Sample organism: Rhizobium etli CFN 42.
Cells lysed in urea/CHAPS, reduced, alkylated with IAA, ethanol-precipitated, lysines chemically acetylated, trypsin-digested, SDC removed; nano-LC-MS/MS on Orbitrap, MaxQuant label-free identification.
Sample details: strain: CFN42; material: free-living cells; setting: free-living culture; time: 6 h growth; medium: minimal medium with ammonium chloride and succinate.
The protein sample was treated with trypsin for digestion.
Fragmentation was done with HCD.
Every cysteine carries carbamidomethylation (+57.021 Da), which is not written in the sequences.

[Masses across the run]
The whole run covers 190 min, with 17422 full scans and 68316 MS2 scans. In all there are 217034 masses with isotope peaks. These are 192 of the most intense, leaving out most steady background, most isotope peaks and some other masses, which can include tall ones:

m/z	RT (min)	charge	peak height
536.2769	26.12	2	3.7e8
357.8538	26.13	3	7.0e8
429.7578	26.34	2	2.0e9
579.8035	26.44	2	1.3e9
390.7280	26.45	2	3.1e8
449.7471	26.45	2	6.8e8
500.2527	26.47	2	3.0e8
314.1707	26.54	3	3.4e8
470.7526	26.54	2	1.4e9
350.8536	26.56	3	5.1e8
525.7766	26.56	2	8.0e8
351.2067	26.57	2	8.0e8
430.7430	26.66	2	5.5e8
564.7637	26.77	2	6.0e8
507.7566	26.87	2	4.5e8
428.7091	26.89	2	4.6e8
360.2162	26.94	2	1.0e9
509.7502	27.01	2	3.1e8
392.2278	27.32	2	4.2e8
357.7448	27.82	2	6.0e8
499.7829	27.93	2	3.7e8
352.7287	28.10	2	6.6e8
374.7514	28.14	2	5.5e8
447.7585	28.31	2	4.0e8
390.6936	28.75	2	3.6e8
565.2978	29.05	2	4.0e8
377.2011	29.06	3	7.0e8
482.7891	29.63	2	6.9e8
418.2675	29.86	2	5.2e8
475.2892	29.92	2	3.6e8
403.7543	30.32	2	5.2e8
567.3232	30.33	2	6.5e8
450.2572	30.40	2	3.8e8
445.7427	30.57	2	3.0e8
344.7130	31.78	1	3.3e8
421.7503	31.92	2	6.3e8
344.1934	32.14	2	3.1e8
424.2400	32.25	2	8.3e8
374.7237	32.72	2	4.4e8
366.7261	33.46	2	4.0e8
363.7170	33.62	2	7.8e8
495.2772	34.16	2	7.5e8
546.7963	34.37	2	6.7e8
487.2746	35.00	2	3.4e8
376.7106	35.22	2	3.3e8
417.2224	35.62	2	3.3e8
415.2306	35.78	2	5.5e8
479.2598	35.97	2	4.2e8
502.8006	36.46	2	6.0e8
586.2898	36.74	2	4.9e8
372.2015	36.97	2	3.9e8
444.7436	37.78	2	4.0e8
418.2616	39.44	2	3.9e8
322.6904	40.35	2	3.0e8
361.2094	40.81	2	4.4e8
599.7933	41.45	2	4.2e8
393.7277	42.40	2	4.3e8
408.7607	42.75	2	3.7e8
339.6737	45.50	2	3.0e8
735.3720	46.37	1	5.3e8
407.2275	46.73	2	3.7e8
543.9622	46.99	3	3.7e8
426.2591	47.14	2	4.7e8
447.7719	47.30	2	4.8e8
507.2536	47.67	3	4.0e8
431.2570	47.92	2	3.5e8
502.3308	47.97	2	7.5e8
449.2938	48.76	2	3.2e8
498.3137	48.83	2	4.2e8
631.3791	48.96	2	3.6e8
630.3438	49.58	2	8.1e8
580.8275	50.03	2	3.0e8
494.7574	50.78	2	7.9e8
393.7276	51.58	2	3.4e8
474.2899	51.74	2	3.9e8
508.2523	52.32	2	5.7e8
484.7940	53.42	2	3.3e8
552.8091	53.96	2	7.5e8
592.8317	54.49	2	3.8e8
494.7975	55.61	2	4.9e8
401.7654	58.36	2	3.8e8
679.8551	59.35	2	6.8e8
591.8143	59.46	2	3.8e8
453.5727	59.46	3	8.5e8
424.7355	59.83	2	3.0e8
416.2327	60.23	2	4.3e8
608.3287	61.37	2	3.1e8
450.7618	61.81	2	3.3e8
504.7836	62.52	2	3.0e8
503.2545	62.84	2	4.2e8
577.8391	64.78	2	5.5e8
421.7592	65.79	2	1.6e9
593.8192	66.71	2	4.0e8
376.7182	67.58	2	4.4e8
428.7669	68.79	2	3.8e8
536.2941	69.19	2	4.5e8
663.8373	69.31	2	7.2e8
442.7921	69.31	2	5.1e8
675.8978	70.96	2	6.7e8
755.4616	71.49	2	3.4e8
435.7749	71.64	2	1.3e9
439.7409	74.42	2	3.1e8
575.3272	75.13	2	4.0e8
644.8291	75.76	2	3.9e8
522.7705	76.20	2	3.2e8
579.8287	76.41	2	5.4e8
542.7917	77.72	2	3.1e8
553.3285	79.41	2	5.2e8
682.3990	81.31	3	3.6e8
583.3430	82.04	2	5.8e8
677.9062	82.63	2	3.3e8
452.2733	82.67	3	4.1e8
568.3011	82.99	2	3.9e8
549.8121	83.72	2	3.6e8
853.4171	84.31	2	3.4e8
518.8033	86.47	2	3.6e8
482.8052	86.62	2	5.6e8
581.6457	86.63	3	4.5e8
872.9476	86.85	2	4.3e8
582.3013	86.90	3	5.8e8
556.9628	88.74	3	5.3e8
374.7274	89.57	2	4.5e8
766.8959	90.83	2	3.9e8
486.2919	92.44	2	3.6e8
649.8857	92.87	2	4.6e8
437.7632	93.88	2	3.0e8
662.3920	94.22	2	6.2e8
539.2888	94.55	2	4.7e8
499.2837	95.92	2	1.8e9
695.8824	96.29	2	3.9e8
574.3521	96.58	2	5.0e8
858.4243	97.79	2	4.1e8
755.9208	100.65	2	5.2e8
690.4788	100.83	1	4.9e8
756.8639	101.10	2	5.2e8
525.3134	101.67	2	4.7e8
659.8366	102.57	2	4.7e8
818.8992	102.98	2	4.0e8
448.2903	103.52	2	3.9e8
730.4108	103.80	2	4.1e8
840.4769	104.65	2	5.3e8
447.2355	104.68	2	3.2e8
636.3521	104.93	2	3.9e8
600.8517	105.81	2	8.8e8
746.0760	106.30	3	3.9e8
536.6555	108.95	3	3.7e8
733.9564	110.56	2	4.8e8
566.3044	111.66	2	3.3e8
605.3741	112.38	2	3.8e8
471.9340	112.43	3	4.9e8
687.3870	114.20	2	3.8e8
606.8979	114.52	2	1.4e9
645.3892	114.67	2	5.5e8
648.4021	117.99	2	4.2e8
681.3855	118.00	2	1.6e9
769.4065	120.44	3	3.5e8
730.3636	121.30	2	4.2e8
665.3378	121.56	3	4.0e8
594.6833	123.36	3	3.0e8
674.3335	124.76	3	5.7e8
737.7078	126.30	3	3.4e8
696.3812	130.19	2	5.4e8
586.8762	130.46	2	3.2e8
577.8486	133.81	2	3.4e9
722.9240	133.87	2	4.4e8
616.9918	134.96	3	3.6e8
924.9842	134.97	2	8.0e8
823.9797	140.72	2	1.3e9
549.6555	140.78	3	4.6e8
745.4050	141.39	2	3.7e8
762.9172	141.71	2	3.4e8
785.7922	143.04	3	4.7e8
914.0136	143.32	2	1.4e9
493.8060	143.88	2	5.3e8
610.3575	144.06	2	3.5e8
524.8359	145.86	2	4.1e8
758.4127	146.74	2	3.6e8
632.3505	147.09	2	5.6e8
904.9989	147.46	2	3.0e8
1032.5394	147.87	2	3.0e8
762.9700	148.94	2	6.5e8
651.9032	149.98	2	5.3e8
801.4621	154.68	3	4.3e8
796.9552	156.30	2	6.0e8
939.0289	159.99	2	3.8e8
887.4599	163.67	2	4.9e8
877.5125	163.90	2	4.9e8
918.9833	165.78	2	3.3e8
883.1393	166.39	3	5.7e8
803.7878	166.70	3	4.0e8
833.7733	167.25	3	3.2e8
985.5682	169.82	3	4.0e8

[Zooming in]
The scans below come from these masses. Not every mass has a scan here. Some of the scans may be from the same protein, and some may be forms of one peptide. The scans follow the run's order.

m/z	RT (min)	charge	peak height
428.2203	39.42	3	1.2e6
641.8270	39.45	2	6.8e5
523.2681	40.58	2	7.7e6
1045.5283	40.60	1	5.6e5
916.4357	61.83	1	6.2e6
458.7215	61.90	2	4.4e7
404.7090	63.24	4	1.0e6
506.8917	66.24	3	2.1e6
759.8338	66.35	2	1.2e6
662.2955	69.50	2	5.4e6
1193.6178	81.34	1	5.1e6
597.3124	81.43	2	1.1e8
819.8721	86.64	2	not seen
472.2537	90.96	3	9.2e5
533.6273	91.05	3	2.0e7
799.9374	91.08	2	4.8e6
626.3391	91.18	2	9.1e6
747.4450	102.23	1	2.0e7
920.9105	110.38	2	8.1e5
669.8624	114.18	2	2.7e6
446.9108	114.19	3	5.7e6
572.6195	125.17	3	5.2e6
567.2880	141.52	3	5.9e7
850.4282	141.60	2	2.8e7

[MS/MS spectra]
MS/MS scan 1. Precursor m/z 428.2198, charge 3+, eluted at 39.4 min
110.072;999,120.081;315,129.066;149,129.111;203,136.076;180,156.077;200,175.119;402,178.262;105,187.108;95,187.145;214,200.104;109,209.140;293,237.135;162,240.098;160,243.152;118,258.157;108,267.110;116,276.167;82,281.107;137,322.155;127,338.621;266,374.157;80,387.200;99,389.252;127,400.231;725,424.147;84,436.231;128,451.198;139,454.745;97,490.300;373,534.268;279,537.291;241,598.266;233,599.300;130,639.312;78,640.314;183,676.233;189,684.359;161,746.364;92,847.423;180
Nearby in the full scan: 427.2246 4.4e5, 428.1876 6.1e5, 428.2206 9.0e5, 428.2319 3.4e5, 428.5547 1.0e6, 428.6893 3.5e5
Candidate: HVAQYFHPQR [0.99]
From: Hypothetical conserved protein (RHE_CH02815, Q2K6F3)
Ion assignments: [(110.072, "imm(H)"), (120.081, "imm(F)"), (136.076, "imm(Y)"), (175.119, "y1"), (200.104, "int. AQ"), (209.140, "a2"), (237.135, "b2"), (400.231, "y3"), (436.231, "b4"), (537.291, "y4"), (599.300, "b5"), (684.359, "y5"), (746.364, "b6"), (847.423, "y6")]

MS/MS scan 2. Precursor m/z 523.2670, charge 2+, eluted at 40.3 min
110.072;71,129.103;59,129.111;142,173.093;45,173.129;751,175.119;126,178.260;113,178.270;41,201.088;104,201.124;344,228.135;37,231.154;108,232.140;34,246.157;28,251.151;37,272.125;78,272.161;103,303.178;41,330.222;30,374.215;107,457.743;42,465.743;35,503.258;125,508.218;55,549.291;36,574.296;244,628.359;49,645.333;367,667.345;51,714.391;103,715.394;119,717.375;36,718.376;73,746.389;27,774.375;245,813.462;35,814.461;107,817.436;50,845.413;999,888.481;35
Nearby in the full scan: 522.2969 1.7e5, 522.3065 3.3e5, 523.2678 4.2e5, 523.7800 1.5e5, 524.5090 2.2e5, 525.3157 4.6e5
Candidate: TVAEAAEAAGR [0.99]
From: Metallo-beta-lactamase family protein (RHE_CH01621, Q2K9R7)
Ion assignments: [(173.093, "int. AE-CO"), (173.129, "a2"), (175.119, "y1"), (201.088, "int. AE"), (201.124, "b2"), (232.140, "y2"), (272.125, "int. AEA"), (272.161, "b3"), (303.178, "y3"), (374.215, "y4"), (503.258, "y5"), (574.296, "y6"), (645.333, "y7"), (774.375, "y8"), (845.413, "y9")]

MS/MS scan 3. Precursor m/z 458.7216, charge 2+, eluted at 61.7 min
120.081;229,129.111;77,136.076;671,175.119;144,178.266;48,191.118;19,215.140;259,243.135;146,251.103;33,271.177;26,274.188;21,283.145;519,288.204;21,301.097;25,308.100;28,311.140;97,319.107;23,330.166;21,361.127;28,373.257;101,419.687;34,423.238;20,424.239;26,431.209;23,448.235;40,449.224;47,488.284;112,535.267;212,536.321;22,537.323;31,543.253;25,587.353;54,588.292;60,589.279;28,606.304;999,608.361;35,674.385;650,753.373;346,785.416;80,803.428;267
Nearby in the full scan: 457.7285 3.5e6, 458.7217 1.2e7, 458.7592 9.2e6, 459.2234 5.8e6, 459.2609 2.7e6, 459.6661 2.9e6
Candidate: YFASCIR [0.99]
From: Aldehyde dehydrogenase (RHE_CH03723, Q2K3V8)
Ion assignments: [(120.081, "imm(F)"), (136.076, "imm(Y)"), (175.119, "y1"), (271.177, "y2-NH3"), (283.145, "a2"), (288.204, "y2"), (301.097, "int. ASC-H2O"), (311.140, "b2"), (319.107, "int. ASC"), (431.209, "y3-NH3"), (448.235, "y3"), (535.267, "y4"), (588.292, "y5-H2O"), (589.279, "y5-NH3"), (606.304, "y5"), (753.373, "y6")]

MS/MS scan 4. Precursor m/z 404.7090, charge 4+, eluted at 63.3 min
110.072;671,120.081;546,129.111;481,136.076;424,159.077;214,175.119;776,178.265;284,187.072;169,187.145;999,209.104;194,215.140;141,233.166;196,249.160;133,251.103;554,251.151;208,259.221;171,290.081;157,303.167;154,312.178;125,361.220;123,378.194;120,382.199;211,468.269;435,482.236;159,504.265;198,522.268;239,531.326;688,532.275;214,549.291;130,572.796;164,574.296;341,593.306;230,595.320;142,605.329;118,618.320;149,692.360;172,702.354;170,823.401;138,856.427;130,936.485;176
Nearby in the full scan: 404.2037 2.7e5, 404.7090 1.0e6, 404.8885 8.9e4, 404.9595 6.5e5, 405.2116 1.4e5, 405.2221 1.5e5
Candidate: TLDAAHALMSHGVHR [0.99]
From: Hypothetical conserved protein (RHE_CH02815, Q2K6F3)
Ion assignments: [(110.072, "imm(H)"), (159.077, "int. DA-CO"), (175.119, "y1"), (187.072, "int. DA"), (187.145, "a2"), (209.104, "int. AH"), (215.140, "b2"), (303.167, "y5 2+"), (312.178, "y2"), (382.199, "y10 3+"), (468.269, "y4"), (504.265, "y9 2+"), (572.796, "y10 2+"), (605.329, "y5"), (692.360, "y6"), (823.401, "y7"), (936.485, "y8")]

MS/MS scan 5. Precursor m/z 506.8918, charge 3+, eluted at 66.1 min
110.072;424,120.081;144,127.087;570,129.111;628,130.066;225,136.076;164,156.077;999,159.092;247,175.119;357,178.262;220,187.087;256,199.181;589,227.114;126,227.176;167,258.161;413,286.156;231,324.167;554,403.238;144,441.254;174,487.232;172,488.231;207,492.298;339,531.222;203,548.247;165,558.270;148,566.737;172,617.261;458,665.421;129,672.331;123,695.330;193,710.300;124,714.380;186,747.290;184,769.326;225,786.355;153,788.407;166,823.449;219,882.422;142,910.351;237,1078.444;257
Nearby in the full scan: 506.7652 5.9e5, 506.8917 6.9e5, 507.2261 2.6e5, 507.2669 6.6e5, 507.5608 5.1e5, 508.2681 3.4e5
Candidate: VWTNCYHAYPAH [0.99]
From: Aldehyde dehydrogenase (RHE_CH03723, Q2K3V8)
Ion assignments: [(110.072, "imm(H)"), (136.076, "imm(Y)"), (156.077, "y1"), (159.092, "imm(W)"), (227.114, "y2"), (258.161, "a2"), (286.156, "b2"), (324.167, "y3"), (487.232, "y4"), (558.270, "y5"), (566.737, "y9 2+"), (617.261, "y10 2+"), (695.330, "y6"), (710.300, "y11 2+")]

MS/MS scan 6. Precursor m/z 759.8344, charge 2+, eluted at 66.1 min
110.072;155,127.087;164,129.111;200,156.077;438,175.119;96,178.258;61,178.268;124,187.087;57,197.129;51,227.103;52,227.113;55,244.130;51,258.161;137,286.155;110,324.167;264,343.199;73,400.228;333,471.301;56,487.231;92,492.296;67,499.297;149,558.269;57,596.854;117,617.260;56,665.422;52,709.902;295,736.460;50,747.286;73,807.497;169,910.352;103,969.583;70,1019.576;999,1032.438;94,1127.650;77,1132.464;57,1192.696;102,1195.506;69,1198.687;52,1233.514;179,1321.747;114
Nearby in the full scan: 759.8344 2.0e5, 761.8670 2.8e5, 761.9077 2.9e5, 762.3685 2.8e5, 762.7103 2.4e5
The same neutral mass as scan 5, at another charge and at about the same time. The peaks in common include that scan's b2, y1, y2, y3, y4, y5 and y10 2+.
Candidate: VWTNCYHAYPAH [0.99]
From: Aldehyde dehydrogenase (RHE_CH03723, Q2K3V8)
Ion assignments: [(110.072, "imm(H)"), (156.077, "y1"), (227.113, "y2"), (258.161, "a2"), (286.155, "b2"), (324.167, "y3"), (487.231, "y4"), (558.269, "y5"), (617.260, "y10 2+"), (1032.438, "b8"), (1132.464, "y9"), (1195.506, "b9"), (1233.514, "y10")]

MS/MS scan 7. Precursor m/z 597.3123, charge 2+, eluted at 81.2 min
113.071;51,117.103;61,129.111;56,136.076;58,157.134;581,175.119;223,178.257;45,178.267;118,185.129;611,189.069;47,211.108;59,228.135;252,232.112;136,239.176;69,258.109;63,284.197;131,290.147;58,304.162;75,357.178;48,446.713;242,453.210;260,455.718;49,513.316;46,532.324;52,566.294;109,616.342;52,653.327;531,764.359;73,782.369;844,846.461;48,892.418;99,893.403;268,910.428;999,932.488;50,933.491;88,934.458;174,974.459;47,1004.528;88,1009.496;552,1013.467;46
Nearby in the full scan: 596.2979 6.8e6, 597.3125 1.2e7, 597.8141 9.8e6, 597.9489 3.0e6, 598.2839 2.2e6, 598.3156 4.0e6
Candidate: ALVQESIYDR [0.99]
From: Aldehyde dehydrogenase (RHE_CH03723, Q2K3V8)
Ion assignments: [(136.076, "imm(Y)"), (157.134, "a2"), (175.119, "y1"), (185.129, "b2"), (228.135, "int. VQ"), (258.109, "int. QE"), (284.197, "b3"), (290.147, "y2"), (357.178, "int. VQE"), (446.713, "y7-H2O 2+"), (453.210, "y3"), (455.718, "y7 2+"), (566.294, "y4"), (653.327, "y5"), (764.359, "y6-H2O"), (782.369, "y6"), (892.418, "y7-H2O"), (893.403, "y7-NH3"), (910.428, "y7"), (1009.496, "y8")]

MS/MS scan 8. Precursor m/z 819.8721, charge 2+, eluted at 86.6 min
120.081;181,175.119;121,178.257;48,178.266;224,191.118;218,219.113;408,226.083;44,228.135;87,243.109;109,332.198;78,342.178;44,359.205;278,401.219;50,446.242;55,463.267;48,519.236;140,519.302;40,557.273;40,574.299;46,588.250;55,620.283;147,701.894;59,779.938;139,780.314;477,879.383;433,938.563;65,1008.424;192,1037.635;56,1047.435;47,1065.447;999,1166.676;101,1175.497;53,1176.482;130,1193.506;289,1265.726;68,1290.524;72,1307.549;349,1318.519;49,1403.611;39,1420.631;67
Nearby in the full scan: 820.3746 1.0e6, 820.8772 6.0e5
Candidate: FALNQGEVCTCPSR [0.99]
From: Aldehyde dehydrogenase (RHE_CH03723, Q2K3V8)
Ion assignments: [(120.081, "imm(F)"), (175.119, "y1"), (191.118, "a2"), (219.113, "b2"), (228.135, "int. LN"), (243.109, "int. NQ"), (332.198, "b3"), (342.178, "y3-NH3"), (359.205, "y3"), (446.242, "b4"), (519.236, "y4"), (557.273, "b5-NH3"), (574.299, "b5"), (588.250, "y10-H2O 2+"), (620.283, "y5"), (780.314, "y6"), (879.383, "y7"), (1008.424, "y8"), (1047.435, "y9-H2O"), (1065.447, "y9"), (1175.497, "y10-H2O"), (1176.482, "y10-NH3"), (1193.506, "y10"), (1290.524, "y11-NH3"), (1307.549, "y11"), (1403.611, "y12-NH3"), (1420.631, "y12")]

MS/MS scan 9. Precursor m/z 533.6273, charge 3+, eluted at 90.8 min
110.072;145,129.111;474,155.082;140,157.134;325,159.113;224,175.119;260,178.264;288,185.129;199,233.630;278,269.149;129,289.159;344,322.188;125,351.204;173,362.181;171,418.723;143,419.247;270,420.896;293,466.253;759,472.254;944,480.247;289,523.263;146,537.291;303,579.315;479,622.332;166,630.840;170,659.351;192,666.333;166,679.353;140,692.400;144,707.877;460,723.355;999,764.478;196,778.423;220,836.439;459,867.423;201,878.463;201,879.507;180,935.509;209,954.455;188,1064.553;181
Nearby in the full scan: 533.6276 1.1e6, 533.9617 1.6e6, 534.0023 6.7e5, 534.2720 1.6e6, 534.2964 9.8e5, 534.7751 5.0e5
Candidate: LAPGPVEVIGEAPHGR [0.99]
From: Metallo-beta-lactamase family protein (RHE_CH01621, Q2K9R7)
Ion assignments: [(110.072, "imm(H)"), (155.082, "int. PG"), (157.134, "a2"), (175.119, "y1"), (185.129, "b2"), (233.630, "y4 2+"), (269.149, "y5 2+"), (351.204, "int. PGPV"), (362.181, "y7 2+"), (418.723, "y8 2+"), (466.253, "y4"), (472.254, "y14 3+"), (480.247, "int. PGPVE"), (537.291, "y5"), (579.315, "int. PGPVEV"), (622.332, "y12-NH3 2+"), (630.840, "y12 2+"), (659.351, "y13 2+"), (666.333, "y6"), (707.877, "y14 2+"), (723.355, "y7"), (836.439, "y8"), (935.509, "y9"), (1064.553, "y10")]

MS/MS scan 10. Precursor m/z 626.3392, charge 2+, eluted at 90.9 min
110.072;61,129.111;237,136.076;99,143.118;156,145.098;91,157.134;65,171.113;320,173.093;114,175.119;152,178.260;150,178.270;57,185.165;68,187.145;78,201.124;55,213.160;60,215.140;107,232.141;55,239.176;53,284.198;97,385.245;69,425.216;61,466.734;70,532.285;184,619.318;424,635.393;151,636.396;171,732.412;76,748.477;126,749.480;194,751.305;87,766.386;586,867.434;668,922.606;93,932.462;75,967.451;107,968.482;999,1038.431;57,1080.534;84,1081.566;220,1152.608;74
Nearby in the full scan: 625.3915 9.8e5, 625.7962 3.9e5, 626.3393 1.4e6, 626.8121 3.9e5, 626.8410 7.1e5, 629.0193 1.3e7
Candidate: VAITTFSSNVGR [0.99]
From: Metallo-beta-lactamase family protein (RHE_CH01621, Q2K9R7)
Ion assignments: [(143.118, "a2"), (171.113, "b2"), (175.119, "y1"), (187.145, "int. IT-CO"), (215.140, "int. IT"), (232.141, "y2"), (284.198, "b3"), (385.245, "b4"), (425.216, "y8-H2O 2+"), (532.285, "y5"), (619.318, "y6"), (766.386, "y7"), (867.434, "y8"), (968.482, "y9"), (1081.566, "y10"), (1152.608, "y11")]

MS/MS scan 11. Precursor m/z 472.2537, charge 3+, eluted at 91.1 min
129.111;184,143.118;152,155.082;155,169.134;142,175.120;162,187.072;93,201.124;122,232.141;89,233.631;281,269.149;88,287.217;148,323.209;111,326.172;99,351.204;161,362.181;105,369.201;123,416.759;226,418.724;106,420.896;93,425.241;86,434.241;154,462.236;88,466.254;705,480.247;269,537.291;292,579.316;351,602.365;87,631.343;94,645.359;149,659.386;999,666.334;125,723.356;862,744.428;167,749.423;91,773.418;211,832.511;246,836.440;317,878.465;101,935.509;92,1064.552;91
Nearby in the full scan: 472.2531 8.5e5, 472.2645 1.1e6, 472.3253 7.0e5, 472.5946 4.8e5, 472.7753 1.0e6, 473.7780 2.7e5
Relative to scan 9, the neutral mass is about 184.12 Da lighter. Shared peaks include scan 9's y5 2+, y6, y7, y7 2+, y8, y8 2+, y9 and y10.
Candidate: PGPVEVIGEAPHGR [0.99]
From: Metallo-beta-lactamase family protein (RHE_CH01621, Q2K9R7)
Ion assignments: [(155.082, "b2"), (175.120, "y1"), (187.072, "int. GE"), (232.141, "y2"), (233.631, "y4 2+"), (269.149, "y5 2+"), (323.209, "a4"), (326.172, "int. PVE"), (351.204, "b4"), (362.181, "y7 2+"), (369.201, "y3"), (418.724, "y8 2+"), (420.896, "y12 3+"), (425.241, "int. PVEV"), (462.236, "b5-H2O"), (466.254, "y4"), (480.247, "b5"), (537.291, "y5"), (579.316, "b6"), (666.334, "y6"), (723.356, "y7"), (749.423, "b8"), (836.440, "y8"), (878.465, "b9"), (935.509, "y9"), (1064.552, "y10")]

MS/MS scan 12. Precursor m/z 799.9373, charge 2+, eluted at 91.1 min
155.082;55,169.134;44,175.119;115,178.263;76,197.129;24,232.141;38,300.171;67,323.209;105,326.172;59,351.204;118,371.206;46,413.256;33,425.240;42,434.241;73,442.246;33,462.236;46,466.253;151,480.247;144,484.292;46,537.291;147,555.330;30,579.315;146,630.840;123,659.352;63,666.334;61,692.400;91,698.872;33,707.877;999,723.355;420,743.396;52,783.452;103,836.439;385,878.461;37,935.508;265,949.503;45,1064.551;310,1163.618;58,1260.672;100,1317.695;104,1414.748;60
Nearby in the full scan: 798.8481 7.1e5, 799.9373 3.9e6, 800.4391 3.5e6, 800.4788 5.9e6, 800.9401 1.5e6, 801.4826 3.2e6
Same neutral mass as scan 9, in a different charge state and at about the same time. Shared peaks include that scan's y6, y7, y8, y9, y10, y12 2+, y13 2+ and y14 2+.
Candidate: LAPGPVEVIGEAPHGR [0.99]
From: Metallo-beta-lactamase family protein (RHE_CH01621, Q2K9R7)
Ion assignments: [(155.082, "int. PG"), (169.134, "int. PV-CO"), (175.119, "y1"), (197.129, "int. PV"), (232.141, "y2"), (326.172, "int. PVE"), (351.204, "int. PGPV"), (425.240, "int. PVEV"), (466.253, "y4"), (480.247, "int. PGPVE"), (537.291, "y5"), (579.315, "int. PGPVEV"), (630.840, "y12 2+"), (659.352, "y13 2+"), (666.334, "y6"), (698.872, "y14-H2O 2+"), (707.877, "y14 2+"), (723.355, "y7"), (743.396, "y15 2+"), (836.439, "y8"), (935.508, "y9"), (1064.551, "y10"), (1163.618, "y11"), (1260.672, "y12"), (1317.695, "y13"), (1414.748, "y14")]

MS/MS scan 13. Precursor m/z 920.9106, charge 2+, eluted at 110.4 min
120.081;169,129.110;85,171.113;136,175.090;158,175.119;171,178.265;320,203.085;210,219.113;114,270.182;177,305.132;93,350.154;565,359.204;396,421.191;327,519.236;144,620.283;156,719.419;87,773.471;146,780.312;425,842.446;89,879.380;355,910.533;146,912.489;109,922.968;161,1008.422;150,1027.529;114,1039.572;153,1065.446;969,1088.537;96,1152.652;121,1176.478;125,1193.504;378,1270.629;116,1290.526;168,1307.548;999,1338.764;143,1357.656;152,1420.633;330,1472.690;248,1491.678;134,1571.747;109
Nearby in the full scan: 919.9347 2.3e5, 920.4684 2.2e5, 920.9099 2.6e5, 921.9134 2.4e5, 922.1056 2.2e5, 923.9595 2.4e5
Compared with scan 8, the neutral mass is about 202.08 Da heavier. The peaks in common include scan 8's y5, y6, y7, y8, y9, y10, y11 and y12. Shifted by that mass: that scan's b2 to 421.191 (b4 here).
Candidate: AMFALNQGEVCTCPSR [0.99]
From: Aldehyde dehydrogenase (RHE_CH03723, Q2K3V8)
Ion assignments: [(120.081, "imm(F)"), (175.090, "a2"), (175.119, "y1"), (203.085, "b2"), (219.113, "int. FA"), (350.154, "b3"), (359.204, "y3"), (421.191, "b4"), (519.236, "y4"), (620.283, "y5"), (780.312, "y6"), (879.380, "y7"), (1008.422, "y8"), (1065.446, "y9"), (1176.478, "y10-NH3"), (1193.504, "y10"), (1290.526, "y11-NH3"), (1307.548, "y11"), (1420.633, "y12"), (1491.678, "y13")]

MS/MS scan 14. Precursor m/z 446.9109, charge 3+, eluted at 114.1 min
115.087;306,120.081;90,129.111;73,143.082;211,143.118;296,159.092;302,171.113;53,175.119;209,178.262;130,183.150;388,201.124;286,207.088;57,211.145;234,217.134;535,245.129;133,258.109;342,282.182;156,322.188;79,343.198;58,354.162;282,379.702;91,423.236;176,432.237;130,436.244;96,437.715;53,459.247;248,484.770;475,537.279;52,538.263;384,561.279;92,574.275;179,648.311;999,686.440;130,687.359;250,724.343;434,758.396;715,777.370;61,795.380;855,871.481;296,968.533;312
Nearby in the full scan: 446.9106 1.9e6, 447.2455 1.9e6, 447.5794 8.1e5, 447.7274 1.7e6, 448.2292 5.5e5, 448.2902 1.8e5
Candidate: AADIPLAIDHFR [0.99]
From: Aldehyde dehydrogenase (RHE_CH03723, Q2K3V8)
Ion assignments: [(115.087, "a2"), (120.081, "imm(F)"), (143.082, "b2"), (175.119, "y1"), (258.109, "b3"), (282.182, "int. PLA"), (322.188, "y2"), (379.702, "y6 2+"), (436.244, "y7 2+"), (459.247, "y3"), (484.770, "y8 2+"), (574.275, "y4"), (687.359, "y5"), (758.396, "y6"), (871.481, "y7"), (968.533, "y8")]

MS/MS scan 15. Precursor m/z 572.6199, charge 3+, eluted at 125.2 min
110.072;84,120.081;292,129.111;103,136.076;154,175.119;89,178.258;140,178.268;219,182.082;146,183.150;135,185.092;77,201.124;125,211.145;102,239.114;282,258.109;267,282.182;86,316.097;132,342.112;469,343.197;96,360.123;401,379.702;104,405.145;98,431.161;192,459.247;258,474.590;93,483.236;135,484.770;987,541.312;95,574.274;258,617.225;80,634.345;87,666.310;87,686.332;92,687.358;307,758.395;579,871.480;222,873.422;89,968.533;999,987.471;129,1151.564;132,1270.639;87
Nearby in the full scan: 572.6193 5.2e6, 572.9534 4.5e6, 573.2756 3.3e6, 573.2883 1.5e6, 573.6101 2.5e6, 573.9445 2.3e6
Compared with scan 14, this peptide measures about 377.13 Da heavier. The peaks in common include that scan's y3, y4, y5, y6, y6 2+, y7, y8 and y8 2+.
Candidate: ETM[Oxidation]AADIPLAIDHFR [0.99]
From: Aldehyde dehydrogenase (RHE_CH03723, Q2K3V8)
Ion assignments: [(110.072, "imm(H)"), (120.081, "imm(F)"), (175.119, "y1"), (183.150, "int. IP-CO"), (211.145, "int. IP"), (258.109, "int. AAD"), (282.182, "int. PLA"), (360.123, "b3-H2O"), (379.702, "y6 2+"), (405.145, "int. M[Oxidation]AAD"), (431.161, "b4-H2O"), (459.247, "y3"), (484.770, "y8 2+"), (541.312, "y9 2+"), (574.274, "y4"), (617.225, "b6-H2O"), (634.345, "y11 2+"), (687.358, "y5"), (758.395, "y6"), (871.480, "y7"), (968.533, "y8")]

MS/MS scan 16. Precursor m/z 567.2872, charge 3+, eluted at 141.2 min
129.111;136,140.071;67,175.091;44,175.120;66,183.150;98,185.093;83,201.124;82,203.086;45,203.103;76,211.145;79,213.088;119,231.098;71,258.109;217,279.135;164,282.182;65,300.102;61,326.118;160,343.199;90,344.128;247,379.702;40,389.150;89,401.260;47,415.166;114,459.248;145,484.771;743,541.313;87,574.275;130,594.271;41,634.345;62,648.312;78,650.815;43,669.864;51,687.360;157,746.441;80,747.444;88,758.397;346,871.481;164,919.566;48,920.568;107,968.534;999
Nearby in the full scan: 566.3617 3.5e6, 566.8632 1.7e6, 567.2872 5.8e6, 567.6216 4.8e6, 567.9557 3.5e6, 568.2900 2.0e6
Against scan 15, this peptide measures about 16.00 Da lighter. Shared peaks include that scan's y5, y6, y6 2+, y7, y8, y8 2+, y9 2+ and y11 2+.
Candidate: ETMAADIPLAIDHFR [0.99]
From: Aldehyde dehydrogenase (RHE_CH03723, Q2K3V8)
Ion assignments: [(175.091, "int. MA-CO"), (175.120, "y1"), (183.150, "int. IP-CO"), (203.086, "int. MA"), (203.103, "a2"), (211.145, "int. IP"), (213.088, "b2-H2O"), (231.098, "b2"), (258.109, "int. AAD"), (282.182, "int. PLA"), (344.128, "b3-H2O"), (379.702, "y6 2+"), (389.150, "int. MAAD"), (415.166, "b4-H2O"), (459.248, "y3"), (484.771, "y8 2+"), (541.313, "y9 2+"), (574.275, "y4"), (634.345, "y11 2+"), (669.864, "y12 2+"), (687.360, "y5"), (758.397, "y6"), (871.481, "y7"), (968.534, "y8")]

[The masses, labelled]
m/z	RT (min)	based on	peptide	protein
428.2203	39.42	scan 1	HVAQYFHPQR	Hypothetical conserved protein (Q2K6F3)
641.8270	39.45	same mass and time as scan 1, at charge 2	HVAQYFHPQR	Hypothetical conserved protein (Q2K6F3)
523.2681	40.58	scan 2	TVAEAAEAAGR	Metallo-beta-lactamase family protein (Q2K9R7)
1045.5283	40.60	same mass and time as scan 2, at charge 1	TVAEAAEAAGR	Metallo-beta-lactamase family protein (Q2K9R7)
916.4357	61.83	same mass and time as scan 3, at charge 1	YFASCIR	Aldehyde dehydrogenase (Q2K3V8)
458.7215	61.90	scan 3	YFASCIR	Aldehyde dehydrogenase (Q2K3V8)
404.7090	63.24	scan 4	TLDAAHALMSHGVHR	Hypothetical conserved protein (Q2K6F3)
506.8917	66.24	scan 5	VWTNCYHAYPAH	Aldehyde dehydrogenase (Q2K3V8)
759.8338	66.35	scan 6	VWTNCYHAYPAH	Aldehyde dehydrogenase (Q2K3V8)
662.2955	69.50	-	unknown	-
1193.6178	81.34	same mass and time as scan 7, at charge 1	ALVQESIYDR	Aldehyde dehydrogenase (Q2K3V8)
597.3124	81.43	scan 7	ALVQESIYDR	Aldehyde dehydrogenase (Q2K3V8)
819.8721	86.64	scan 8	FALNQGEVCTCPSR	Aldehyde dehydrogenase (Q2K3V8)
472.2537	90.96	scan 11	PGPVEVIGEAPHGR	Metallo-beta-lactamase family protein (Q2K9R7)
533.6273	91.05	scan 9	LAPGPVEVIGEAPHGR	Metallo-beta-lactamase family protein (Q2K9R7)
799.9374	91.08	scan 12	LAPGPVEVIGEAPHGR	Metallo-beta-lactamase family protein (Q2K9R7)
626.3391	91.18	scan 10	VAITTFSSNVGR	Metallo-beta-lactamase family protein (Q2K9R7)
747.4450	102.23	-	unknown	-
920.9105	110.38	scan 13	AMFALNQGEVCTCPSR	Aldehyde dehydrogenase (Q2K3V8)
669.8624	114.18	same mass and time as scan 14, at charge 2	AADIPLAIDHFR	Aldehyde dehydrogenase (Q2K3V8)
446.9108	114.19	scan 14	AADIPLAIDHFR	Aldehyde dehydrogenase (Q2K3V8)
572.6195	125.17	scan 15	ETM[Oxidation]AADIPLAIDHFR	Aldehyde dehydrogenase (Q2K3V8)
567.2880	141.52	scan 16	ETMAADIPLAIDHFR	Aldehyde dehydrogenase (Q2K3V8)
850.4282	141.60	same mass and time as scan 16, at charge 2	ETMAADIPLAIDHFR	Aldehyde dehydrogenase (Q2K3V8)

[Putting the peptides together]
- Scans 1 and 4: 2 peptides of Hypothetical conserved protein (RHE_CH02815, Q2K6F3). These scans cover residues 169-183 and 268-277 of its 514 residues.
- Scans 2, 9, 10, 11 and 12: 4 peptides of Metallo-beta-lactamase family protein (RHE_CH01621, Q2K9R7). These scans cover residues 211-222, 225-235 and 406-421 of its 537 residues.
- Scans 3, 5, 6, 7, 8, 13, 14, 15 and 16: 7 peptides of Aldehyde dehydrogenase (RHE_CH03723, Q2K3V8). These scans cover residues 108-129, 287-312 and 450-461 of its 502 residues.